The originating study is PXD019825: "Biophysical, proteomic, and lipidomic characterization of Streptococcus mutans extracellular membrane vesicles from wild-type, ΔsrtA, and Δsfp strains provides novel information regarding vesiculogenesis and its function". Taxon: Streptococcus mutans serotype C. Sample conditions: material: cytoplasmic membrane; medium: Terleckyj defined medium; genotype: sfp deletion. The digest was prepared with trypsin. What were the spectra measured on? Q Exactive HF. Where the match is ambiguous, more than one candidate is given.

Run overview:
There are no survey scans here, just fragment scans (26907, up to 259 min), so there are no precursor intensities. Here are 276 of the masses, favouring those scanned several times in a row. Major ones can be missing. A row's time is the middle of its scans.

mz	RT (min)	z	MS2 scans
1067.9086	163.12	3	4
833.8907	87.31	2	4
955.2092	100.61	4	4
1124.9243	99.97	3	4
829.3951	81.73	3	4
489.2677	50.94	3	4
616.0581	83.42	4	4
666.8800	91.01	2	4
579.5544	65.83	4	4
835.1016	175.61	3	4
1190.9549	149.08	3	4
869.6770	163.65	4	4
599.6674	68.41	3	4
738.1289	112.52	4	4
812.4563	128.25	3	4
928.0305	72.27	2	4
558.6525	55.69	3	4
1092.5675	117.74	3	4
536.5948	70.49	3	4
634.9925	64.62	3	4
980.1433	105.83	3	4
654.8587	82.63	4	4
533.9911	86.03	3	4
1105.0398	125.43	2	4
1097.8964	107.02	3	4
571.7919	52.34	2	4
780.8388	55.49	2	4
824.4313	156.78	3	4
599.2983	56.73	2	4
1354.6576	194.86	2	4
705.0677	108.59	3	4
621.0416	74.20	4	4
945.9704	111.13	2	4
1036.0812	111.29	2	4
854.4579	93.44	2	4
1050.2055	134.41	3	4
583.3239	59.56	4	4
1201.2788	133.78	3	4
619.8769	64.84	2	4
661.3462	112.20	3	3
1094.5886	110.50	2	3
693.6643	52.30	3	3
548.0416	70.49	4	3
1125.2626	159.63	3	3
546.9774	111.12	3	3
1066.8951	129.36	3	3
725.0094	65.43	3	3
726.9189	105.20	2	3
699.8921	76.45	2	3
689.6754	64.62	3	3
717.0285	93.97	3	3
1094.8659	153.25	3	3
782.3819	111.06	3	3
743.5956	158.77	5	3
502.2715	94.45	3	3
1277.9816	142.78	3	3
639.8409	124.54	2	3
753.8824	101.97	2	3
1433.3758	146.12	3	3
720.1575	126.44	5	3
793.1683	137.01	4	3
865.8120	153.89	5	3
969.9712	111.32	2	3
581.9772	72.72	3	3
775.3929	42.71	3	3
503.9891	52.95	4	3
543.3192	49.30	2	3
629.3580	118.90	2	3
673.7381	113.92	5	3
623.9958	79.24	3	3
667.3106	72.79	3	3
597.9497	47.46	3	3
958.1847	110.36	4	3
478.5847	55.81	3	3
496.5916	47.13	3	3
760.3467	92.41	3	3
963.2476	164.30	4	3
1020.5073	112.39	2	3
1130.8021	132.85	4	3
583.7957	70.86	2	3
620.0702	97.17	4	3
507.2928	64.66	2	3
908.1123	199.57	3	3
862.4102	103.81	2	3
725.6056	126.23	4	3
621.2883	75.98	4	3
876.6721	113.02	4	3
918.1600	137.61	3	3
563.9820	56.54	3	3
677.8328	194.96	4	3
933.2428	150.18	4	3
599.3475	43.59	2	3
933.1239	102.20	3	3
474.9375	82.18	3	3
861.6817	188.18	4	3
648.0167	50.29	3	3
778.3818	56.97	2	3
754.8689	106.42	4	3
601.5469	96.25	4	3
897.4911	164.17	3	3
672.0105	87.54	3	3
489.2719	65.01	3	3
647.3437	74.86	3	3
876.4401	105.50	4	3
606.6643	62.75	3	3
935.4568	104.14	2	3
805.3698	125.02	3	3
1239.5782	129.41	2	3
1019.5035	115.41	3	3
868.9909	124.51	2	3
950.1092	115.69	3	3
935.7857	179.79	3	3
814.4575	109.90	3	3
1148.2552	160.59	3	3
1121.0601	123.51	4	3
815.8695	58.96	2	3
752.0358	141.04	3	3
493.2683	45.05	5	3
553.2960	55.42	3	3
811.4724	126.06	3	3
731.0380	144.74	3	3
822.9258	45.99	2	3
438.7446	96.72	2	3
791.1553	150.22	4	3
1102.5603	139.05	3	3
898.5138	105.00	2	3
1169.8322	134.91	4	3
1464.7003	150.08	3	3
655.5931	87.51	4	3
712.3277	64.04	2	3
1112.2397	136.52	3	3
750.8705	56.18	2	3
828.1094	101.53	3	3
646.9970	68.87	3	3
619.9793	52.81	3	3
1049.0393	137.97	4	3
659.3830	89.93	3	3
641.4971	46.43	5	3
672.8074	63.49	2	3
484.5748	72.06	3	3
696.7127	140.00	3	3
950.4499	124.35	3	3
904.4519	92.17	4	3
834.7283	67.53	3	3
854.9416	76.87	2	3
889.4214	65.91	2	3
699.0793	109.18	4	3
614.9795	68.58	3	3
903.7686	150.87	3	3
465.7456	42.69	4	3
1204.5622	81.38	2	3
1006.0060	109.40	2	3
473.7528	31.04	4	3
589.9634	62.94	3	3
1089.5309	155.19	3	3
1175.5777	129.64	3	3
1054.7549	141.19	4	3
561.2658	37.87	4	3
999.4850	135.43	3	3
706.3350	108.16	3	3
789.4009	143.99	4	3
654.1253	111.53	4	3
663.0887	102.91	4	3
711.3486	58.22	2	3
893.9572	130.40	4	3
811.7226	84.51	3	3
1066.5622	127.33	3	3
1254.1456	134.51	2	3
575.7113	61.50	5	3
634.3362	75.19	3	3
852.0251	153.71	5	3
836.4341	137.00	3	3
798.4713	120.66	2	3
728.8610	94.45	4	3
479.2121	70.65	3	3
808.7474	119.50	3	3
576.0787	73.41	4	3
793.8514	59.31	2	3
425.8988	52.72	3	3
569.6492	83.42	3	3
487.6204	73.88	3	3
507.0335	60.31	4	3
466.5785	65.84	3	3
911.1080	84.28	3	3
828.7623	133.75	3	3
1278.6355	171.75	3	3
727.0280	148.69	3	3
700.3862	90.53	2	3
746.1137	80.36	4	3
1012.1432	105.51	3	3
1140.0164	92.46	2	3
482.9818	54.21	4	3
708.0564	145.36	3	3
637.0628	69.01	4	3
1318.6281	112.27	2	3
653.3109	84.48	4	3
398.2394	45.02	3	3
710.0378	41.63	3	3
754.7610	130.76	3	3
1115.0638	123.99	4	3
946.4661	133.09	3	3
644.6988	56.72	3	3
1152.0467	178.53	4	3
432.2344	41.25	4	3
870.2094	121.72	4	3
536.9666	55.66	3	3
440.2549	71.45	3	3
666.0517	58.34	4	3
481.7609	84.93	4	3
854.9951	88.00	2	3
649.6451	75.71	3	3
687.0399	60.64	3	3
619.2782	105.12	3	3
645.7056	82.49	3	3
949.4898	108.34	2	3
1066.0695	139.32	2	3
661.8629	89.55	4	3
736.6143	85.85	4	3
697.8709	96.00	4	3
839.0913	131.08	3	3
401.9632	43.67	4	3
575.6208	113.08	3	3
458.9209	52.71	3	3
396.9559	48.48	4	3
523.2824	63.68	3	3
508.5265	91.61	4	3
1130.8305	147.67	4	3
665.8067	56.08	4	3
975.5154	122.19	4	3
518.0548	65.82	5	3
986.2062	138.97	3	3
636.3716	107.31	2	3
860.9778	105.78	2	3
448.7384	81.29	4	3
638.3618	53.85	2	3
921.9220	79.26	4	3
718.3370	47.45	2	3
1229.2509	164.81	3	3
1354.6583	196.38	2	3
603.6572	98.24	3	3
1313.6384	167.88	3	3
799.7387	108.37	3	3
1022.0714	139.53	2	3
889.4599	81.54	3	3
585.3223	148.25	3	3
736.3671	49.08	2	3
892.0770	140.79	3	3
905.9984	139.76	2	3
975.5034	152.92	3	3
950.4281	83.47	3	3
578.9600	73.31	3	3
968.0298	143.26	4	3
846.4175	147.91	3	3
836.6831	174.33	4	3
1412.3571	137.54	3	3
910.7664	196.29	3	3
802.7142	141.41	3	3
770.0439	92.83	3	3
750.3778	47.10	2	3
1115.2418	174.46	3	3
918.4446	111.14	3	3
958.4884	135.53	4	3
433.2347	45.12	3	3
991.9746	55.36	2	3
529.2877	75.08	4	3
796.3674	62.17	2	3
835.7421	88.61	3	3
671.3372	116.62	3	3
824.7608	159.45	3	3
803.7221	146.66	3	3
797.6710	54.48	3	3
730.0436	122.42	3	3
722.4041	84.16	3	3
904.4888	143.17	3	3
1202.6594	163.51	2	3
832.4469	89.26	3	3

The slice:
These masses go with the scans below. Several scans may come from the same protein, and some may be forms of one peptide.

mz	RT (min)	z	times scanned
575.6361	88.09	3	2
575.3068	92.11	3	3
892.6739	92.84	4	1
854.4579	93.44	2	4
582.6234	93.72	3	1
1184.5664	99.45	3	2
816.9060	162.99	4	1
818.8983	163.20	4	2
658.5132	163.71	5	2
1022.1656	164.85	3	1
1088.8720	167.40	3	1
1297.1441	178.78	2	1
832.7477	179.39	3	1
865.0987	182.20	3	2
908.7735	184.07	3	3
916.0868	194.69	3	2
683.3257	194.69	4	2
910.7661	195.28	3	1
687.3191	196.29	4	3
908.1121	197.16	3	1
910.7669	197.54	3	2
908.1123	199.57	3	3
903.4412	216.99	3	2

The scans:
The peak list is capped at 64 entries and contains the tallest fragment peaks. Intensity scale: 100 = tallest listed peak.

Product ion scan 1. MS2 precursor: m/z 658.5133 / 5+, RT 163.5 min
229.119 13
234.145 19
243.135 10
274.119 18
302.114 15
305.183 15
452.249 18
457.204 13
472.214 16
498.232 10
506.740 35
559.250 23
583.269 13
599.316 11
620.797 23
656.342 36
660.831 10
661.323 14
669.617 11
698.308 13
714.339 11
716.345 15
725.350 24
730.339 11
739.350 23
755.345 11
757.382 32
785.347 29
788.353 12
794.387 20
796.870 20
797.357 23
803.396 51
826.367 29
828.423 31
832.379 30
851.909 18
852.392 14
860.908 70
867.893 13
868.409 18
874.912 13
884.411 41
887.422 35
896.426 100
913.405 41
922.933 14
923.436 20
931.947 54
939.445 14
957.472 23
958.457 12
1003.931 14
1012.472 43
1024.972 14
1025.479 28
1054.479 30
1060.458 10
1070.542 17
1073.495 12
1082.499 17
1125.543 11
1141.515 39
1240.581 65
Assignment: VSAERDPEQIDWAADGVEIVLEATGFFASK and a calcium ion in place of two protons (+37.947 Da), position not fixed by the fragments
Reliability: probable, 90%
Could also be: n/a
Protein: Glyceraldehyde-3-phosphate dehydrogenase (gapC, Q8DVV3)
Ions assigned:
229.119 13 internal ID
234.145 19 y2
243.135 10 internal LE
274.119 18 internal DW-CO
302.114 15 internal DW
305.183 15 y3
452.249 18 y4
457.204 13 unknown
472.214 16 internal AERD
498.232 10 b9-NH3++
506.740 35 b9++
559.250 23 unknown
583.269 13 internal PEQID
599.316 11 y5
620.797 23 b11++
656.342 36 y6
660.831 10 unknown
661.323 14 unknown
669.617 11 unknown
698.308 13 unknown
714.339 11 unknown
716.345 15 y13-H2O++
725.350 24 y13++
730.339 11 unknown
739.350 23 unknown
755.345 11 unknown
757.382 32 y7
785.347 29 unknown
788.353 12 unknown
794.387 20 y15-H2O++
796.870 20 unknown
797.357 23 unknown
803.396 51 y15++
826.367 29 unknown
828.423 31 y8
832.379 30 unknown
851.909 18 y16-H2O++
852.392 14 y16-NH3++
860.908 70 y16++
867.893 13 unknown
868.409 18 unknown
874.912 13 unknown
884.411 41 b8
887.422 35 y17-H2O++
896.426 100 y17++
913.405 41 unknown
922.933 14 y18-H2O++
923.436 20 y18-NH3++
931.947 54 y18++
939.445 14 y9-H2O
957.472 23 y9
958.457 12 unknown
1003.931 14 b18++
1012.472 43 b9
1024.972 14 y19++
1025.479 28 y19++ M+1
1054.479 30 unknown
1060.458 10 b19++
1070.542 17 y10
1073.495 12 y20-H2O++
1082.499 17 y20++
1125.543 11 b10
1141.515 39 unknown
1240.581 65 b11

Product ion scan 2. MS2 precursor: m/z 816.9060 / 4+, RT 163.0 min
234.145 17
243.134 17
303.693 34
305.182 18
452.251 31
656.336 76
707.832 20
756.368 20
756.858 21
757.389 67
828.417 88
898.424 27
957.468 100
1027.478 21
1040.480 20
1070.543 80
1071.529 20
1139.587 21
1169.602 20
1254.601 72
Assignment: VSAE(+14.02)RDPEQIDWAADGVEIVLEATGFFASK
Reliability: outside chance, 15%
Could also be: VSAERDPE(+14.02)QIDWAADGVEIVLEATGFFASK [outside chance, 15%]; VSAERD(+14.02)PEQIDWAADGVEIVLEATGFFASK [outside chance, 5%]
Too few site-determining ions to place the modification firmly.
Protein: Glyceraldehyde-3-phosphate dehydrogenase (gapC, Q8DVV3), if the peptide is right
Ions assigned, taking the likeliest candidate:
234.145 17 y2
243.134 17 internal EI
303.693 34 unknown
305.182 18 y3
452.251 31 y4
656.336 76 y6
707.832 20 unknown
756.368 20 b13++
756.858 21 unknown
757.389 67 y7
828.417 88 y8
898.424 27 b8
957.468 100 y9
1027.478 21 unknown
1040.480 20 unknown
1070.543 80 y10
1071.529 20 unknown
1139.587 21 b10
1169.602 20 y11
1254.601 72 b11

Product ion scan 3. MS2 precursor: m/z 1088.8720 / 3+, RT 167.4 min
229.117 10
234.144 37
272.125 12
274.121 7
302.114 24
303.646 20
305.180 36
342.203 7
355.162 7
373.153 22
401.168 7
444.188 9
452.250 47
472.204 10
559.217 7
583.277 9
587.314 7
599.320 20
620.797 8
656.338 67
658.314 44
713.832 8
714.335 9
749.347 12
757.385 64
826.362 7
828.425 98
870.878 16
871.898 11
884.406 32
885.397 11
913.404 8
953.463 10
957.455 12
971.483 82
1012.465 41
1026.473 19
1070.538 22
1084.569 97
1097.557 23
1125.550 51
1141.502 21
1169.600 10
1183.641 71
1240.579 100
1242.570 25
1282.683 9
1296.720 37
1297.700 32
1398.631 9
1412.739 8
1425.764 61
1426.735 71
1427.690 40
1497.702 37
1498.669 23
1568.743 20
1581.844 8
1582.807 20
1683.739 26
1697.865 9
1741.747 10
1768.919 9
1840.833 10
Compared with scan 1, the neutral mass is about 23.94 Da lighter. Shared peaks include scan 1's b11++, y2, y3, y4, y5, y6, y7 and y8. Moved by the same mass, divided by the ion's charge: that scan's y20++ to 1070.538.
Assignment: VSAERDPEQIDWAADGVEIVLE(+14.02)ATGFFASK
Reliability: probable, 90%
Could also be: n/a
Protein: Glyceraldehyde-3-phosphate dehydrogenase (gapC, Q8DVV3)
Ions assigned:
229.117 10 internal ID
234.144 37 y2
272.125 12 internal DGV
274.121 7 internal DW-CO
302.114 24 internal DW
303.646 20 unknown
305.180 36 y3
342.203 7 internal VEI
355.162 7 internal PEQ
373.153 22 internal DWA
401.168 7 internal DGVE
444.188 9 internal DWAA
452.250 47 y4
472.204 10 unknown
559.217 7 unknown
583.277 9 unknown
587.314 7 unknown
599.320 20 y5
620.797 8 b11++
656.338 67 y6
658.314 44 b6
713.832 8 b12++
714.335 9 b12++ M+1
749.347 12 b13++
757.385 64 y7
826.362 7 unknown
828.425 98 y8
870.878 16 b16++
871.898 11 unknown
884.406 32 b8
885.397 11 unknown
913.404 8 unknown
953.463 10 y9-H2O
957.455 12 unknown
971.483 82 y9
1012.465 41 b9
1026.473 19 unknown
1070.538 22 y20++
1084.569 97 y10
1097.557 23 a10
1125.550 51 b10
1141.502 21 unknown
1169.600 10 unknown
1183.641 71 y11
1240.579 100 b11
1242.570 25 unknown
1282.683 9 unknown
1296.720 37 y12
1297.700 32 unknown
1398.631 9 unknown
1412.739 8 unknown
1425.764 61 y13
1426.735 71 unknown
1427.690 40 unknown
1497.702 37 b13
1498.669 23 unknown
1568.743 20 b14
1581.844 8 y15
1582.807 20 unknown
1683.739 26 b15
1697.865 9 unknown
1741.747 10 unknown
1768.919 9 unknown
1840.833 10 unknown

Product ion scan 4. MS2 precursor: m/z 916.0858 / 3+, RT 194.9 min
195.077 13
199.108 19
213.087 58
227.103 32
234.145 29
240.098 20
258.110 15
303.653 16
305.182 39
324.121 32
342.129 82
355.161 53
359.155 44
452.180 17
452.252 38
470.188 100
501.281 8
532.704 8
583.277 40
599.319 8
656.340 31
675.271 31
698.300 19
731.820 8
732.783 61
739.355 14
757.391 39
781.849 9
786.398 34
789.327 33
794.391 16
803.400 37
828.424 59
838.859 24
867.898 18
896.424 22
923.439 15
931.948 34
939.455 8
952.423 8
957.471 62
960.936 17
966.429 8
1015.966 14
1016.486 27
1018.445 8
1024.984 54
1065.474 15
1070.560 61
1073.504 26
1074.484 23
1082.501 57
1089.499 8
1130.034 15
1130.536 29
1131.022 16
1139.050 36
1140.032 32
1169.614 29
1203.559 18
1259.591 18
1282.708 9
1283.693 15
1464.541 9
Compared with scan 1, this peptide measures about 542.29 Da lighter. The peaks in common include scan 1's y7, y8, y9, y10, y17++, y18++, y19++ and y20++. Moved by the same mass: that scan's b9 to 470.188 (b4 here), b11 to 698.300 (b6 here).
Assignment: DPEQIDWAADGVEIVLEATGFFASK with a calcium ion in place of two protons (+37.947 Da); the site is not settled
Reliability: probable, 90%
Could also be: n/a
Protein: Glyceraldehyde-3-phosphate dehydrogenase (gapC, Q8DVV3)
Ions assigned:
195.077 13 b2-H2O
199.108 19 internal PE-CO
213.087 58 b2
227.103 32 internal PE
234.145 29 y2
240.098 20 internal EQ-H2O
258.110 15 internal EQ
303.653 16 unknown
305.182 39 y3
324.121 32 b3-H2O
342.129 82 b3
355.161 53 internal PEQ
359.155 44 internal EATG
452.180 17 b4-H2O
452.252 38 y4
470.188 100 b4
501.281 8 unknown
532.704 8 unknown
583.277 40 b5
599.319 8 y5
656.340 31 y6
675.271 31 unknown
698.300 19 b6
731.820 8 unknown
732.783 61 unknown
739.355 14 unknown
757.391 39 y7
781.849 9 unknown
786.398 34 unknown
789.327 33 unknown
794.391 16 unknown
803.400 37 unknown
828.424 59 y8
838.859 24 unknown
867.898 18 unknown
896.424 22 y17++
923.439 15 y18-NH3++
931.948 34 y18++
939.455 8 y9-H2O
952.423 8 unknown
957.471 62 y9
960.936 17 unknown
966.429 8 unknown
1015.966 14 unknown
1016.486 27 y19-NH3++
1018.445 8 unknown
1024.984 54 y19++
1065.474 15 unknown
1070.560 61 y10
1073.504 26 y20-H2O++
1074.484 23 unknown
1082.501 57 y20++
1089.499 8 unknown
1130.034 15 y21-H2O++
1130.536 29 y21-NH3++
1131.022 16 unknown
1139.050 36 y21++
1140.032 32 unknown
1169.614 29 y11
1203.559 18 unknown
1259.591 18 unknown
1282.708 9 y12
1283.693 15 unknown
1464.541 9 unknown

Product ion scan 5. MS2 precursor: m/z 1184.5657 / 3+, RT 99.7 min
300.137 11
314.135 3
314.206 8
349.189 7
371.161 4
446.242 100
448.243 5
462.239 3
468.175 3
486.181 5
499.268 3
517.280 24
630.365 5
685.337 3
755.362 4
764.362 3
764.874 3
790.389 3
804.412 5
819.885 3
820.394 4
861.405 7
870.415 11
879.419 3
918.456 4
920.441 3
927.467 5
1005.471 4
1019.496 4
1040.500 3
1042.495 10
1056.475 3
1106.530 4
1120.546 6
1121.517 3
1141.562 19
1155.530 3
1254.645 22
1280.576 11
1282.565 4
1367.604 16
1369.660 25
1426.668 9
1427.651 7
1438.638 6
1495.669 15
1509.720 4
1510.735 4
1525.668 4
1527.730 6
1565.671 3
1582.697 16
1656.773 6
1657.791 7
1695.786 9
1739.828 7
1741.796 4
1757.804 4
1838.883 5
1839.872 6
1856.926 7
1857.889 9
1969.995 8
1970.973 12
Assignment: TIVFNTNHDVLDGTETVISGASC(+57.02)TTNC(+71.04)LAPMAK
Reliability: probable, 90%
Could also be: n/a
Protein: Glyceraldehyde-3-phosphate dehydrogenase (gapC, Q8DVV3)
Ions assigned:
300.137 11 internal APM
314.135 3 unknown
314.206 8 b3
349.189 7 y3
371.161 4 unknown
446.242 100 y4
448.243 5 unknown
462.239 3 unknown
468.175 3 unknown
486.181 5 unknown
499.268 3 unknown
517.280 24 y5
630.365 5 y6
685.337 3 b12++
755.362 4 b14-H2O++
764.362 3 b14++
764.874 3 unknown
790.389 3 unknown
804.412 5 y7
819.885 3 b15-H2O++
820.394 4 b15-NH3++
861.405 7 unknown
870.415 11 b16-H2O++
879.419 3 b16++
918.456 4 y8
920.441 3 b17-NH3++
927.467 5 b8
1005.471 4 unknown
1019.496 4 y9
1040.500 3 unknown
1042.495 10 b9
1056.475 3 unknown
1106.530 4 unknown
1120.546 6 y10
1121.517 3 unknown
1141.562 19 b10
1155.530 3 unknown
1254.645 22 b11
1280.576 11 y11
1282.565 4 unknown
1367.604 16 y12
1369.660 25 b12
1426.668 9 b13
1427.651 7 unknown
1438.638 6 y13
1495.669 15 y14
1509.720 4 b14-H2O
1510.735 4 b14-NH3
1525.668 4 unknown
1527.730 6 b14
1565.671 3 y15-NH3
1582.697 16 y15
1656.773 6 b15
1657.791 7 b15 M+1
1695.786 9 y16
1739.828 7 b16-H2O
1741.796 4 unknown
1757.804 4 b16
1838.883 5 b17-H2O
1839.872 6 b17-NH3
1856.926 7 b17
1857.889 9 unknown
1969.995 8 b18
1970.973 12 unknown

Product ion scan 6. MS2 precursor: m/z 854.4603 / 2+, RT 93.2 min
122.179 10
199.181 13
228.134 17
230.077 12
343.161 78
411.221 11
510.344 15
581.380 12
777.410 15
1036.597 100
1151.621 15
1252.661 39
Assignment: INDLTDPNMLAHLLK
Reliability: secure, 99%
Could also be: n/a
Protein: Glyceraldehyde-3-phosphate dehydrogenase (gapC, Q8DVV3)
Ions assigned:
122.179 10 unknown
199.181 13 unknown
228.134 17 b2
230.077 12 internal ND
343.161 78 b3
411.221 11 unknown
510.344 15 y4
581.380 12 y5
777.410 15 unknown
1036.597 100 y9
1151.621 15 y10
1252.661 39 y11

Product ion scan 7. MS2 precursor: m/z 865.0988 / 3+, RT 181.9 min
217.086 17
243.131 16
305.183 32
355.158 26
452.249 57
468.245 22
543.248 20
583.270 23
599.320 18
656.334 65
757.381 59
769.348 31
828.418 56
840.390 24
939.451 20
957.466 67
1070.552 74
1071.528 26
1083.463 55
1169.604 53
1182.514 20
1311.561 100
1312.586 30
Relative to scan 4, this peptide measures about 152.96 Da lighter. Recurring here: scan 4's y4, y5, y6, y7, y8, y9, y10 and y11.
Assignment: PEQIDWAADGVEIVLEATGFFASK
Reliability: secure, 99%
Could also be: n/a
Protein: Glyceraldehyde-3-phosphate dehydrogenase (gapC, Q8DVV3)
Ions assigned:
217.086 17 unknown
243.131 16 internal EI
305.183 32 y3
355.158 26 b3
452.249 57 y4
468.245 22 b4
543.248 20 unknown
583.270 23 b5
599.320 18 y5
656.334 65 y6
757.381 59 y7
769.348 31 b6
828.418 56 y8
840.390 24 b7
939.451 20 y9-H2O
957.466 67 y9
1070.552 74 y10
1071.528 26 unknown
1083.463 55 b10
1169.604 53 y11
1182.514 20 unknown
1311.561 100 b12
1312.586 30 unknown

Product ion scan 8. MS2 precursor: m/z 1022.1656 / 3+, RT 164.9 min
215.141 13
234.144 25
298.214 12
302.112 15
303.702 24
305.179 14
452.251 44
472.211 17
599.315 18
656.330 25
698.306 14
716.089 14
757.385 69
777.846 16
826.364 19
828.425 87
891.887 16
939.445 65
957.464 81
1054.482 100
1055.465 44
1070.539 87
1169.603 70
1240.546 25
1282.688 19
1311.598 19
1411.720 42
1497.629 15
Against scan 7, this peptide measures about 471.20 Da heavier. Shared peaks include that scan's y4, y5, y6, y7, y8, y9, y10 and y11. Moved by the same mass: scan 7's b3 to 826.364 (b7 here), b4 to 939.445 (b8 here), b5 to 1054.482 (b9 here), b6 to 1240.546 (b10 here), b7 to 1311.598 (b11 here).
Assignment: AERDPEQIDWAADGVEIVLEATGFFASK
Reliability: secure, 99%
Could also be: n/a
Protein: Glyceraldehyde-3-phosphate dehydrogenase (gapC, Q8DVV3)
Ions assigned:
215.141 13 unknown
234.144 25 y2
298.214 12 unknown
302.112 15 internal DW
303.702 24 unknown
305.179 14 y3
452.251 44 y4
472.211 17 b4
599.315 18 y5
656.330 25 y6
698.306 14 b6
716.089 14 unknown
757.385 69 y7
777.846 16 b14++
826.364 19 b7
828.425 87 y8
891.887 16 b16++
939.445 65 b8
957.464 81 y9
1054.482 100 b9
1055.465 44 unknown
1070.539 87 y10
1169.603 70 y11
1240.546 25 b10
1282.688 19 y12
1311.598 19 b11
1411.720 42 y13
1497.629 15 b13

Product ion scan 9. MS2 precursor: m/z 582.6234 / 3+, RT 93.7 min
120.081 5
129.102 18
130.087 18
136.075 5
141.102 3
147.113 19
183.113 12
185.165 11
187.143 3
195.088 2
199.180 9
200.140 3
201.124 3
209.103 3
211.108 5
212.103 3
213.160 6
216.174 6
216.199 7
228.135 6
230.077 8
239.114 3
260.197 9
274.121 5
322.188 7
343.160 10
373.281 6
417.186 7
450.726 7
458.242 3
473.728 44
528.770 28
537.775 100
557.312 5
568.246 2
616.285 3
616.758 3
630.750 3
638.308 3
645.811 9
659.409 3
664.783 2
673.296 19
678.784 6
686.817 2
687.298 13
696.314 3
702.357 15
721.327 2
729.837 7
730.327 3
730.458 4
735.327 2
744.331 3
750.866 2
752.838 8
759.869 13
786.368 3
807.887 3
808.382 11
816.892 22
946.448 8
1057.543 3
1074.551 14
Assignment: unidentified

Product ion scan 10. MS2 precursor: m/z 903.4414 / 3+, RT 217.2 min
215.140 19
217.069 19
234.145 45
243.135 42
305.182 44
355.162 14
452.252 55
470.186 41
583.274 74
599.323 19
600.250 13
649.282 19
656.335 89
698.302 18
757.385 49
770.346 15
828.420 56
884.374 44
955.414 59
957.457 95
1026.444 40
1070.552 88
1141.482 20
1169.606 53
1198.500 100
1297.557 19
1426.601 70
Compared with scan 4, the neutral mass is about 37.93 Da lighter. The peaks in common include that scan's y4, y5, y6, y7, y8, y9, y10 and y11.
Assignment: DPEQIDWAADGVEIVLEATGFFASK
Reliability: probable, 95%
Could also be: n/a
Protein: Glyceraldehyde-3-phosphate dehydrogenase (gapC, Q8DVV3)
Ions assigned:
215.140 19 internal EI-CO
217.069 19 unknown
234.145 45 y2
243.135 42 internal EI
305.182 44 y3
355.162 14 internal PEQ
452.252 55 y4
470.186 41 b4
583.274 74 b5
599.323 19 y5
600.250 13 unknown
649.282 19 unknown
656.335 89 y6
698.302 18 b6
757.385 49 y7
770.346 15 unknown
828.420 56 y8
884.374 44 b7
955.414 59 b8
957.457 95 y9
1026.444 40 b9
1070.552 88 y10
1141.482 20 b10
1169.606 53 y11
1198.500 100 b11
1297.557 19 b12
1426.601 70 b13

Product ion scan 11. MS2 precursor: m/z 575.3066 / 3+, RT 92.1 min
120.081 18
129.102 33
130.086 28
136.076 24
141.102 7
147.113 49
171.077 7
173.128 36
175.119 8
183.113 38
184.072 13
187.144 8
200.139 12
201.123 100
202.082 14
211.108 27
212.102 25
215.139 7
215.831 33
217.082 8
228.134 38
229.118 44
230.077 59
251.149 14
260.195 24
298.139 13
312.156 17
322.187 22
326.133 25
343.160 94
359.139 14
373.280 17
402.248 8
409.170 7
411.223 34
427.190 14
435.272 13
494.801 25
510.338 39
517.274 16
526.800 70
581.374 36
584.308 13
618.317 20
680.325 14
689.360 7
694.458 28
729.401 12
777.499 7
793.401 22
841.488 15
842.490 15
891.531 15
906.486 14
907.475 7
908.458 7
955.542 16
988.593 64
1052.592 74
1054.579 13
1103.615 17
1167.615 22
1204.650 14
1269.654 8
Relative to scan 6, this peptide measures about 15.99 Da heavier. The peaks in common include scan 6's b2, b3, y4 and y5. Shifted by that mass: scan 6's y9 to 1052.592, y10 to 1167.615.
Assignment: INDLTDPNM(+15.99)LAHLLK
Reliability: secure, 99%
Could also be: n/a
Protein: Glyceraldehyde-3-phosphate dehydrogenase (gapC, Q8DVV3)
Ions assigned:
120.081 18 unknown
129.102 33 y1-H2O
130.086 28 y1-NH3
136.076 24 unknown
141.102 7 unknown
147.113 49 y1
171.077 7 unknown
173.128 36 unknown
175.119 8 unknown
183.113 38 unknown
184.072 13 unknown
187.144 8 y3++
200.139 12 a2
201.123 100 internal DL-CO
202.082 14 internal ND-CO
211.108 27 b2-NH3
212.102 25 internal PN
215.139 7 internal LT
215.831 33 unknown
217.082 8 internal TD
228.134 38 b2
229.118 44 internal DL
230.077 59 internal ND
251.149 14 internal HL
260.195 24 y2
298.139 13 unknown
312.156 17 unknown
322.187 22 internal LAH
326.133 25 b3-NH3
343.160 94 b3
359.139 14 internal PNM(+15.99)
373.280 17 y3
402.248 8 unknown
409.170 7 unknown
411.223 34 unknown
427.190 14 unknown
435.272 13 internal LAHL
494.801 25 y9-CH4SO++
510.338 39 y4
517.274 16 unknown
526.800 70 y9++
581.374 36 y5
584.308 13 y10++
618.317 20 unknown
680.325 14 unknown
689.360 7 unknown
694.458 28 y6
729.401 12 unknown
777.499 7 y7-CH4SO
793.401 22 unknown
841.488 15 y7
842.490 15 y7 M+1
891.531 15 unknown
906.486 14 unknown
907.475 7 unknown
908.458 7 unknown
955.542 16 y8
988.593 64 y9-CH4SO
1052.592 74 y9
1054.579 13 unknown
1103.615 17 y10-CH4SO
1167.615 22 y10
1204.650 14 unknown
1269.654 8 unknown

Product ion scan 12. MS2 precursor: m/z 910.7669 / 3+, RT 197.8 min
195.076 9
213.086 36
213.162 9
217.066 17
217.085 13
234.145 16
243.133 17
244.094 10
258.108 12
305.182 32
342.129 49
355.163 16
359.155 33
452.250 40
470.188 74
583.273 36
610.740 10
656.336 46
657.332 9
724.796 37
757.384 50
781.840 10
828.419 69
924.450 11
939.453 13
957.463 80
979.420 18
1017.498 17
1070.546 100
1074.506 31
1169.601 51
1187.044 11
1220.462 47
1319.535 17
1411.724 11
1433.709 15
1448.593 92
Against scan 10, the neutral mass is about 21.98 Da heavier. Recurring here: scan 10's y3, y4, y6, y7, y8, y9, y10 and y11. Moved by the same mass: scan 10's b11 to 1220.462, b12 to 1319.535, b13 to 1448.593.
Assignment: DPEQIDWAADGVEIVLEATGFFASK with a sodium ion in place of a proton (+21.982 Da); the site is not settled
Reliability: probable, 90%
Could also be: n/a
Protein: Glyceraldehyde-3-phosphate dehydrogenase (gapC, Q8DVV3)
Ions assigned:
195.076 9 b2-H2O
213.086 36 b2
213.162 9 unknown
217.066 17 unknown
217.085 13 unknown
234.145 16 y2
243.133 17 internal EI
244.094 10 internal ADG
258.108 12 internal EQ
305.182 32 y3
342.129 49 b3
355.163 16 unknown
359.155 33 internal EATG
452.250 40 y4
470.188 74 b4
583.273 36 b5
610.740 10 unknown
656.336 46 y6
657.332 9 unknown
724.796 37 unknown
757.384 50 y7
781.840 10 unknown
828.419 69 y8
924.450 11 unknown
939.453 13 y9-H2O
957.463 80 y9
979.420 18 unknown
1017.498 17 unknown
1070.546 100 y10
1074.506 31 y20++
1169.601 51 y11
1187.044 11 unknown
1220.462 47 b11
1319.535 17 b12
1411.724 11 y13
1433.709 15 unknown
1448.593 92 b13

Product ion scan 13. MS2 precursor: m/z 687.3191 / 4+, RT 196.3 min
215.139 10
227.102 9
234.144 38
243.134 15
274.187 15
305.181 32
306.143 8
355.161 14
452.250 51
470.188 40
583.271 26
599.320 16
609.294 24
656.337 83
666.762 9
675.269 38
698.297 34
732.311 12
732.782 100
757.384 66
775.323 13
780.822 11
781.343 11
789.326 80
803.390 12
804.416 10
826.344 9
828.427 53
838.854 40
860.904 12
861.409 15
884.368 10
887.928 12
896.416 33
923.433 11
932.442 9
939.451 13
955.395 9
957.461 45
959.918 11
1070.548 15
The same neutral mass as scan 4, in a different charge state. A modification may sit on another residue here, which would move the fragments between the two sites. The peaks in common include that scan's y4, y5, y6, y7, y8, y9, y10 and y17++.
Assignment: DPEQIDWAADGVEIVLEATGFFASK with a calcium ion in place of two protons (+37.947 Da) (unlocalised)
Reliability: probable, 90%
Could also be: n/a
Protein: Glyceraldehyde-3-phosphate dehydrogenase (gapC, Q8DVV3)
Ions assigned:
215.139 10 internal LE-CO
227.102 9 internal PE
234.144 38 y2
243.134 15 internal LE
274.187 15 unknown
305.181 32 y3
306.143 8 internal TGF
355.161 14 internal PEQ
452.250 51 y4
470.188 40 b4
583.271 26 b5
599.320 16 y5
609.294 24 unknown
656.337 83 y6
666.762 9 unknown
675.269 38 unknown
698.297 34 b6
732.311 12 unknown
732.782 100 unknown
757.384 66 y7
775.323 13 unknown
780.822 11 unknown
781.343 11 unknown
789.326 80 unknown
803.390 12 y15++
804.416 10 unknown
826.344 9 unknown
828.427 53 y8
838.854 40 unknown
860.904 12 y16++
861.409 15 y16++ M+1
884.368 10 b7
887.928 12 unknown
896.416 33 y17++
923.433 11 y18-NH3++
932.442 9 unknown
939.451 13 y9-H2O
955.395 9 unknown
957.461 45 y9
959.918 11 unknown
1070.548 15 y10

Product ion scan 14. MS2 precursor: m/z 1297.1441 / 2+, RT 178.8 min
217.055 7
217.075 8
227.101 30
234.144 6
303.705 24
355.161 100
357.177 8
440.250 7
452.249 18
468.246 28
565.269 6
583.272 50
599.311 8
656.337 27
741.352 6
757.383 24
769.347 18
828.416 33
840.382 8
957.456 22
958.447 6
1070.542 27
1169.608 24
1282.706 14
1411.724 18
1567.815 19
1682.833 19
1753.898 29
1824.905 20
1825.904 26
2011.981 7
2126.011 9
The same neutral mass as scan 7, in a different charge state, but 3 min earlier. Shared peaks include scan 7's y4, y5, y6, y7, y8, y9, y10 and y11.
Assignment: PEQIDWAADGVEIVLEATGFFASK
Reliability: secure, 99%
Could also be: n/a
Protein: Glyceraldehyde-3-phosphate dehydrogenase (gapC, Q8DVV3)
Ions assigned:
217.055 7 unknown
217.075 8 unknown
227.101 30 b2
234.144 6 y2
303.705 24 unknown
355.161 100 b3
357.177 8 internal QID
440.250 7 a4
452.249 18 y4
468.246 28 b4
565.269 6 b5-H2O
583.272 50 b5
599.311 8 y5
656.337 27 y6
741.352 6 a6
757.383 24 y7
769.347 18 b6
828.416 33 y8
840.382 8 b7
957.456 22 y9
958.447 6 unknown
1070.542 27 y10
1169.608 24 y11
1282.706 14 y12
1411.724 18 y13
1567.815 19 y15
1682.833 19 y16
1753.898 29 y17
1824.905 20 y18
1825.904 26 y18 M+1
2011.981 7 unknown
2126.011 9 y20

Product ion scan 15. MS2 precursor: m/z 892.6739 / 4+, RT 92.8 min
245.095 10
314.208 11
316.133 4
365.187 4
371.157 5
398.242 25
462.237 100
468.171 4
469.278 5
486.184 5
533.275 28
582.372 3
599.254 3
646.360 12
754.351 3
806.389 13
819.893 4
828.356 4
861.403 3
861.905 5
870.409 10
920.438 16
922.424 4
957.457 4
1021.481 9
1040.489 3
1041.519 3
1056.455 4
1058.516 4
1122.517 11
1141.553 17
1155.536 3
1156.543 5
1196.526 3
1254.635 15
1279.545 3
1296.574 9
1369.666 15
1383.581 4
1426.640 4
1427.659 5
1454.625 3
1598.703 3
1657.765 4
Compared with scan 5, the neutral mass is about 15.99 Da heavier. Shared peaks include that scan's b3, b10, b11 and b12. Shifted by that mass: that scan's y3 to 365.187, y4 to 462.237, y5 to 533.275, y6 to 646.360, y11 to 1296.574.
Assignment: TIVFNTNHDVLDGTETVISGASC(+71.04)TTNC(+57.02)LAPM(+15.99)AK
Reliability: probable, 90%
Could also be: n/a
Protein: Glyceraldehyde-3-phosphate dehydrogenase (gapC, Q8DVV3)
Ions assigned:
245.095 10 internal PM(+15.99)
314.208 11 b3
316.133 4 internal APM(+15.99)
365.187 4 y3
371.157 5 unknown
398.242 25 y4-CH4SO
462.237 100 y4
468.171 4 unknown
469.278 5 y5-CH4SO
486.184 5 unknown
533.275 28 y5
582.372 3 unknown
599.254 3 unknown
646.360 12 y6
754.351 3 unknown
806.389 13 y7
819.893 4 b15-H2O++
828.356 4 unknown
861.403 3 unknown
861.905 5 unknown
870.409 10 b16-H2O++
920.438 16 y8
922.424 4 unknown
957.457 4 unknown
1021.481 9 y9
1040.489 3 unknown
1041.519 3 unknown
1056.455 4 unknown
1058.516 4 unknown
1122.517 11 y10
1141.553 17 b10
1155.536 3 unknown
1156.543 5 unknown
1196.526 3 unknown
1254.635 15 b11
1279.545 3 y11-NH3
1296.574 9 y11
1369.666 15 b12
1383.581 4 y12
1426.640 4 unknown
1427.659 5 unknown
1454.625 3 y13
1598.703 3 y15
1657.765 4 unknown

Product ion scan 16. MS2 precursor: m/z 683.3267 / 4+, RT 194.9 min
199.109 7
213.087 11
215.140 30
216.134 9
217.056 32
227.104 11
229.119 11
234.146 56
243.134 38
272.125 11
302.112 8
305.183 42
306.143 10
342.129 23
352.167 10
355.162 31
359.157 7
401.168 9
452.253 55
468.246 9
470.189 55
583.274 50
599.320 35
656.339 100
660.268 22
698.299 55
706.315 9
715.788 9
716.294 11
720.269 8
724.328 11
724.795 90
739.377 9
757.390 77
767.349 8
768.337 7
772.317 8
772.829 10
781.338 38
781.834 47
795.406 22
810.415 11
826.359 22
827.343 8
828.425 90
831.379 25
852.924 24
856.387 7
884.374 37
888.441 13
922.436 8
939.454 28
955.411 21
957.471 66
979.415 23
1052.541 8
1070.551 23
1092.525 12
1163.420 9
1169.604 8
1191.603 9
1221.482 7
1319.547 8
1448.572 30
The same neutral mass as scan 12, at another charge, but 3 min earlier. A modification may sit on another residue here, which would move the fragments between the two sites. Shared peaks include scan 12's y3, y4, y6, y7, y8, y9, y10 and y11.
Assignment: DPEQIDWAADGVEIVLEATGFFASK with a sodium ion in place of a proton (+21.982 Da); the site is not settled
Reliability: probable, 90%
Could also be: n/a
Protein: Glyceraldehyde-3-phosphate dehydrogenase (gapC, Q8DVV3)
Ions assigned:
199.109 7 internal PE-CO
213.087 11 b2
215.140 30 internal EI-CO
216.134 9 y2-H2O
217.056 32 unknown
227.104 11 internal PE
229.119 11 internal ID
234.146 56 y2
243.134 38 internal EI
272.125 11 unknown
302.112 8 internal DW
305.183 42 y3
306.143 10 internal TGF
342.129 23 b3
352.167 10 internal GFF
355.162 31 internal PEQ
359.157 7 internal EATG
401.168 9 unknown
452.253 55 y4
468.246 9 internal PEQI
470.189 55 b4
583.274 50 b5
599.320 35 y5
656.339 100 y6
660.268 22 unknown
698.299 55 b6
706.315 9 unknown
715.788 9 unknown
716.294 11 unknown
720.269 8 unknown
724.328 11 unknown
724.795 90 unknown
739.377 9 y7-H2O
757.390 77 y7
767.349 8 unknown
768.337 7 unknown
772.317 8 unknown
772.829 10 unknown
781.338 38 unknown
781.834 47 unknown
795.406 22 unknown
810.415 11 y8-H2O
826.359 22 unknown
827.343 8 unknown
828.425 90 y8
831.379 25 unknown
852.924 24 y16++
856.387 7 a7
884.374 37 b7
888.441 13 y17++
922.436 8 unknown
939.454 28 y9-H2O
955.411 21 b8
957.471 66 y9
979.415 23 unknown
1052.541 8 y10-H2O
1070.551 23 y10
1092.525 12 unknown
1163.420 9 unknown
1169.604 8 y11
1191.603 9 unknown
1221.482 7 unknown
1319.547 8 b12
1448.572 30 b13

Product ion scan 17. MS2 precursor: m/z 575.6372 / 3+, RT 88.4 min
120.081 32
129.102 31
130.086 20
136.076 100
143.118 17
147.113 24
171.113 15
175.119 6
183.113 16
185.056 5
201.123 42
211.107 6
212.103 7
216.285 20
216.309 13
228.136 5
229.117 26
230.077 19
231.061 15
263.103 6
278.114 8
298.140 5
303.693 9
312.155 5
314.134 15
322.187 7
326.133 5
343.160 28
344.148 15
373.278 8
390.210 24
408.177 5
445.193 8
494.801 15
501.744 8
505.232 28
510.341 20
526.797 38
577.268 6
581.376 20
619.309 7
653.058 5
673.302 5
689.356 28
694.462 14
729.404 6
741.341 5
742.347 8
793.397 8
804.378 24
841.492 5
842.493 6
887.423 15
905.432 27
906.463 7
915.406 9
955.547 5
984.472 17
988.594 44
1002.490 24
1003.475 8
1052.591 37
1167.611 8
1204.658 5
Assignment: INDLTDPNM(+15.99)LAHLLK as its M+1 isotope
Reliability: uncertain, 50%
Could also be: IN(+0.98)DLTDPNM(+15.99)LAHLLK [outside chance, 30%]
Either deamidation, or the instrument picked a heavier isotope.
Protein: Glyceraldehyde-3-phosphate dehydrogenase (gapC, Q8DVV3), if the peptide is right
Ions assigned, taking the likeliest candidate:
120.081 32 unknown
129.102 31 y1-H2O
130.086 20 y1-NH3
136.076 100 unknown
143.118 17 unknown
147.113 24 y1
171.113 15 unknown
175.119 6 unknown
183.113 16 unknown
185.056 5 unknown
201.123 42 unknown
211.107 6 b2-NH3
212.103 7 unknown
216.285 20 unknown
216.309 13 unknown
228.136 5 b2
229.117 26 unknown
230.077 19 unknown
231.061 15 unknown
263.103 6 unknown
278.114 8 unknown
298.140 5 unknown
303.693 9 unknown
312.155 5 unknown
314.134 15 internal TDP
322.187 7 internal LAH
326.133 5 b3-NH3
343.160 28 b3
344.148 15 unknown
373.278 8 y3
390.210 24 unknown
408.177 5 unknown
445.193 8 internal DLTD
494.801 15 y9-CH4SO++
501.744 8 unknown
505.232 28 unknown
510.341 20 y4
526.797 38 y9++
577.268 6 unknown
581.376 20 y5
619.309 7 unknown
653.058 5 unknown
673.302 5 unknown
689.356 28 unknown
694.462 14 y6
729.404 6 unknown
741.341 5 unknown
742.347 8 unknown
793.397 8 unknown
804.378 24 unknown
841.492 5 y7
842.493 6 y7 M+1
887.423 15 unknown
905.432 27 unknown
906.463 7 unknown
915.406 9 unknown
955.547 5 y8
984.472 17 unknown
988.594 44 y9-CH4SO
1002.490 24 unknown
1003.475 8 unknown
1052.591 37 y9
1167.611 8 y10
1204.658 5 y11-CH4SO

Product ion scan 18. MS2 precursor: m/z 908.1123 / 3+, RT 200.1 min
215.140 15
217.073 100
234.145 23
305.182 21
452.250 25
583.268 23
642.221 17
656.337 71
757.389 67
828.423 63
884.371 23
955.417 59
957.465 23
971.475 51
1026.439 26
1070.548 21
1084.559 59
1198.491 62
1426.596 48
Compared with scan 10, this peptide measures about 14.01 Da heavier. Recurring here: that scan's b11, b13, y2, y3, y4, y6, y7 and y8. Moved by the same mass: that scan's y9 to 971.475, y10 to 1084.559.
Assignment: DPEQIDWAADGVEIVLE(+14.02)ATGFFASK
Reliability: favoured, 70%
Could also be: DPEQIDWAADGVE(+14.02)IVLEATGFFASK [outside chance, 15%]
Too few site-determining ions to place the modification firmly.
Protein: Glyceraldehyde-3-phosphate dehydrogenase (gapC, Q8DVV3)
Ions assigned, taking the likeliest candidate:
215.140 15 unknown
217.073 100 unknown
234.145 23 y2
305.182 21 y3
452.250 25 y4
583.268 23 b5
642.221 17 unknown
656.337 71 y6
757.389 67 y7
828.423 63 y8
884.371 23 b7
955.417 59 b8
957.465 23 unknown
971.475 51 y9
1026.439 26 b9
1070.548 21 y20++
1084.559 59 y10
1198.491 62 b11
1426.596 48 b13

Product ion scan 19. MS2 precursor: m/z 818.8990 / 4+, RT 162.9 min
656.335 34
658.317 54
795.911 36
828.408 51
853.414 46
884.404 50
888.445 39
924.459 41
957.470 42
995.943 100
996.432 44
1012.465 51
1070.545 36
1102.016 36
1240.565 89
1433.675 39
Assignment: VSAERDPEQIDWAADGVEIVLEATGFFASK + a sodium ion in place of a proton (+21.982 Da) (site open)
Reliability: uncertain, 40%
Could also be: n/a
Protein: Glyceraldehyde-3-phosphate dehydrogenase (gapC, Q8DVV3), if the peptide is right
Ions assigned:
656.335 34 y6
658.317 54 b6
795.911 36 unknown
828.408 51 unknown
853.414 46 unknown
884.404 50 b8
888.445 39 y17++
924.459 41 unknown
957.470 42 y9
995.943 100 b18++
996.432 44 unknown
1012.465 51 b9
1070.545 36 y10
1102.016 36 b20++
1240.565 89 b11
1433.675 39 unknown

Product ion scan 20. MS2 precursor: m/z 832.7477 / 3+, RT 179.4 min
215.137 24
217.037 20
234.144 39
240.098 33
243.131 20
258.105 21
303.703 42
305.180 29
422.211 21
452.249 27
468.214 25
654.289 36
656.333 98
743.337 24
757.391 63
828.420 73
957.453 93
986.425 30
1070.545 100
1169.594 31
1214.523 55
Relative to scan 14, this peptide measures about 97.05 Da lighter. The peaks in common include that scan's y2, y4, y6, y7, y8, y9, y10 and y11. Moved by the same mass: scan 14's b3 to 258.105 (b2 here), b7 to 743.337 (b6 here).
Assignment: EQIDWAADGVEIVLEATGFFASK
Reliability: secure, 99%
Could also be: n/a
Protein: Glyceraldehyde-3-phosphate dehydrogenase (gapC, Q8DVV3)
Ions assigned:
215.137 24 internal EI-CO
217.037 20 unknown
234.144 39 y2
240.098 33 b2-H2O
243.131 20 internal EI
258.105 21 b2
303.703 42 unknown
305.180 29 y3
422.211 21 unknown
452.249 27 y4
468.214 25 b4-H2O
654.289 36 b5-H2O
656.333 98 y6
743.337 24 b6
757.391 63 y7
828.420 73 y8
957.453 93 y9
986.425 30 b9
1070.545 100 y10
1169.594 31 y11
1214.523 55 b11

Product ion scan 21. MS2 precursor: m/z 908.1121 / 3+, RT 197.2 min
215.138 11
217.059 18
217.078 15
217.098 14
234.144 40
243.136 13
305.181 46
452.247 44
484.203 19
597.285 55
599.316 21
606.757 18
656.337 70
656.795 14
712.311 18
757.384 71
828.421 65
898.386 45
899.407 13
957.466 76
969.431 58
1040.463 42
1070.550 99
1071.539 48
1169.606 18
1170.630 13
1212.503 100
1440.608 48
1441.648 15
Assignment: none found

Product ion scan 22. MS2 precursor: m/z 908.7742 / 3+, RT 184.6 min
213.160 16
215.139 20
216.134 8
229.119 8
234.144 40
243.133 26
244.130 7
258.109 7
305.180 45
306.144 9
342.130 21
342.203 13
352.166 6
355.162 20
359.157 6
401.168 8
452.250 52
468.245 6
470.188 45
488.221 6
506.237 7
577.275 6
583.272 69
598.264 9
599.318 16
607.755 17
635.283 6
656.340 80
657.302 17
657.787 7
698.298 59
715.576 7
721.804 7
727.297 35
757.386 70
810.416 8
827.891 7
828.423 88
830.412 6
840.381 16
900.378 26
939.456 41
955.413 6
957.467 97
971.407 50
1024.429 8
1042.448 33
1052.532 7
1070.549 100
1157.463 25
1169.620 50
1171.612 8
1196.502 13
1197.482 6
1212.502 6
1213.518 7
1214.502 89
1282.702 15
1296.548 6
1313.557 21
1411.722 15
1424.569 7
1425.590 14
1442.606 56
Against scan 10, the neutral mass is about 16.00 Da heavier. Recurring here: scan 10's y4, y5, y6, y7, y8, y9, y10 and y11. Shifted by that mass: scan 10's b7 to 900.378, b8 to 971.407, b9 to 1042.448, b10 to 1157.463, b11 to 1214.502.
Assignment: DPEQIDW(+15.99)AADGVEIVLEATGFFASK
Reliability: probable, 85%
Could also be: n/a
Protein: Glyceraldehyde-3-phosphate dehydrogenase (gapC, Q8DVV3)
Ions assigned:
213.160 16 internal IV
215.139 20 internal EI-CO
216.134 8 y2-H2O
229.119 8 internal ID
234.144 40 y2
243.133 26 internal EI
244.130 7 unknown
258.109 7 internal EQ
305.180 45 y3
306.144 9 internal TGF
342.130 21 b3
342.203 13 internal VEI
352.166 6 internal GFF
355.162 20 internal PEQ
359.157 6 internal EATG
401.168 8 internal DGVE
452.250 52 y4
468.245 6 internal PEQI
470.188 45 b4
488.221 6 unknown
506.237 7 unknown
577.275 6 unknown
583.272 69 b5
598.264 9 unknown
599.318 16 y5
607.755 17 unknown
635.283 6 unknown
656.340 80 y6
657.302 17 unknown
657.787 7 unknown
698.298 59 b6
715.576 7 unknown
721.804 7 unknown
727.297 35 unknown
757.386 70 y7
810.416 8 y8-H2O
827.891 7 unknown
828.423 88 y8
830.412 6 unknown
840.381 16 unknown
900.378 26 b7
939.456 41 y9-H2O
955.413 6 unknown
957.467 97 y9
971.407 50 b8
1024.429 8 b9-H2O
1042.448 33 b9
1052.532 7 y10-H2O
1070.549 100 y10
1157.463 25 b10
1169.620 50 y11
1171.612 8 unknown
1196.502 13 unknown
1197.482 6 unknown
1212.502 6 unknown
1213.518 7 unknown
1214.502 89 b11
1282.702 15 y12
1296.548 6 b12-NH3
1313.557 21 b12
1411.722 15 unknown
1424.569 7 unknown
1425.590 14 b13-NH3
1442.606 56 b13

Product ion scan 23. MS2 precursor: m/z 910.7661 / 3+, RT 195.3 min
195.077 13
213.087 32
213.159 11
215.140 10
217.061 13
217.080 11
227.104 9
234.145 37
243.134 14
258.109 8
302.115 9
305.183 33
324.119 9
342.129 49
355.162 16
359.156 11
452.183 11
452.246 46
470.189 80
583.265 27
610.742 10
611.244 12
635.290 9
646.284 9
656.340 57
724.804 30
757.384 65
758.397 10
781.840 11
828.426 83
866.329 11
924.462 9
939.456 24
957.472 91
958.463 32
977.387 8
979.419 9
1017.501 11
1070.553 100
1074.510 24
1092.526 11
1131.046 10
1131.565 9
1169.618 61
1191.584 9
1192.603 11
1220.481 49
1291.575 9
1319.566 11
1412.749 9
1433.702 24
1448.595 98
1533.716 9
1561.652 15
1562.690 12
The same neutral mass as scan 16, in a different charge state and at about the same time. A modification may sit on another residue here, which would move the fragments between the two sites. Recurring here: that scan's y3, y4, y6, y7, y8, y9, y10 and y11.
Assignment: DPEQIDWAADGVEIVLEATGFFASK with a sodium ion in place of a proton (+21.982 Da) (unlocalised)
Reliability: probable, 90%
Could also be: n/a
Protein: Glyceraldehyde-3-phosphate dehydrogenase (gapC, Q8DVV3)
Ions assigned:
195.077 13 b2-H2O
213.087 32 b2
213.159 11 internal IV
215.140 10 internal EI-CO
217.061 13 unknown
217.080 11 unknown
227.104 9 internal PE
234.145 37 y2
243.134 14 internal EI
258.109 8 internal EQ
302.115 9 unknown
305.183 33 y3
324.119 9 b3-H2O
342.129 49 b3
355.162 16 internal PEQ
359.156 11 internal EATG
452.183 11 b4-H2O
452.246 46 y4
470.189 80 b4
583.265 27 b5
610.742 10 unknown
611.244 12 unknown
635.290 9 unknown
646.284 9 unknown
656.340 57 y6
724.804 30 unknown
757.384 65 y7
758.397 10 unknown
781.840 11 unknown
828.426 83 y8
866.329 11 unknown
924.462 9 unknown
939.456 24 y9-H2O
957.472 91 y9
958.463 32 unknown
977.387 8 b8
979.419 9 unknown
1017.501 11 unknown
1070.553 100 y10
1074.510 24 y20++
1092.526 11 unknown
1131.046 10 y21++
1131.565 9 unknown
1169.618 61 y11
1191.584 9 unknown
1192.603 11 unknown
1220.481 49 b11
1291.575 9 unknown
1319.566 11 b12
1412.749 9 unknown
1433.702 24 unknown
1448.595 98 b13
1533.716 9 unknown
1561.652 15 b14
1562.690 12 unknown

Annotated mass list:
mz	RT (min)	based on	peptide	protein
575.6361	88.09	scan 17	INDLTDPNM(+15.99)LAHLLK as its M+1 isotope (uncertain)	gapC, if the peptide is right
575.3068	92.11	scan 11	INDLTDPNM(+15.99)LAHLLK	gapC
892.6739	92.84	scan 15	TIVFNTNHDVLDGTETVISGASC(+71.04)TTNC(+57.02)LAPM(+15.99)AK	gapC
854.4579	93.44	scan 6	INDLTDPNMLAHLLK	gapC
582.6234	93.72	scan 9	unlabelled	-
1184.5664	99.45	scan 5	TIVFNTNHDVLDGTETVISGASC(+57.02)TTNC(+71.04)LAPMAK	gapC
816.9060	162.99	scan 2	VSAE(+14.02)RDPEQIDWAADGVEIVLEATGFFASK (only a guess)	gapC, if the peptide is right
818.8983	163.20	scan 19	VSAERDPEQIDWAADGVEIVLEATGFFASK plus a sodium ion in place of a proton (+21.982 Da), site not determined (only a guess)	gapC, if the peptide is right
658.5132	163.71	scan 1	VSAERDPEQIDWAADGVEIVLEATGFFASK + a calcium ion in place of two protons (+37.947 Da) (site open)	gapC
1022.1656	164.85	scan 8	AERDPEQIDWAADGVEIVLEATGFFASK	gapC
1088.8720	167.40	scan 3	VSAERDPEQIDWAADGVEIVLE(+14.02)ATGFFASK	gapC
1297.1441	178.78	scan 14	PEQIDWAADGVEIVLEATGFFASK	gapC
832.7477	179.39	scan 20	EQIDWAADGVEIVLEATGFFASK	gapC
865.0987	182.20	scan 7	PEQIDWAADGVEIVLEATGFFASK	gapC
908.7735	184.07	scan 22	DPEQIDW(+15.99)AADGVEIVLEATGFFASK	gapC
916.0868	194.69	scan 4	DPEQIDWAADGVEIVLEATGFFASK plus a calcium ion in place of two protons (+37.947 Da), site not determined	gapC
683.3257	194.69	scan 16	DPEQIDWAADGVEIVLEATGFFASK plus a sodium ion in place of a proton (+21.982 Da), site not determined	gapC
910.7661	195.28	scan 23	DPEQIDWAADGVEIVLEATGFFASK with a sodium ion in place of a proton (+21.982 Da) (unlocalised)	gapC
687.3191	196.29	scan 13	DPEQIDWAADGVEIVLEATGFFASK, carrying a calcium ion in place of two protons (+37.947 Da) at an undetermined site	gapC
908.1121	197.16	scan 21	unlabelled	-
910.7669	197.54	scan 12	DPEQIDWAADGVEIVLEATGFFASK plus a sodium ion in place of a proton (+21.982 Da), site not determined	gapC
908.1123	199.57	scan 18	DPEQIDWAADGVEIVLE(+14.02)ATGFFASK (site uncertain)	gapC
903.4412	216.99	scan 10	DPEQIDWAADGVEIVLEATGFFASK	gapC

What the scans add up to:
- Scans 1, 3, 4, 5, 6, 7, 8, 10, 11, 12, 13, 14, 15, 16, 18, 20, 22 and 23: 7 peptides of Glyceraldehyde-3-phosphate dehydrogenase (gapC, Q8DVV3). These scans cover residues 32-46, 74-103 and 131-163 of its 337 residues. Scans 2, 17 and 19 may belong here too.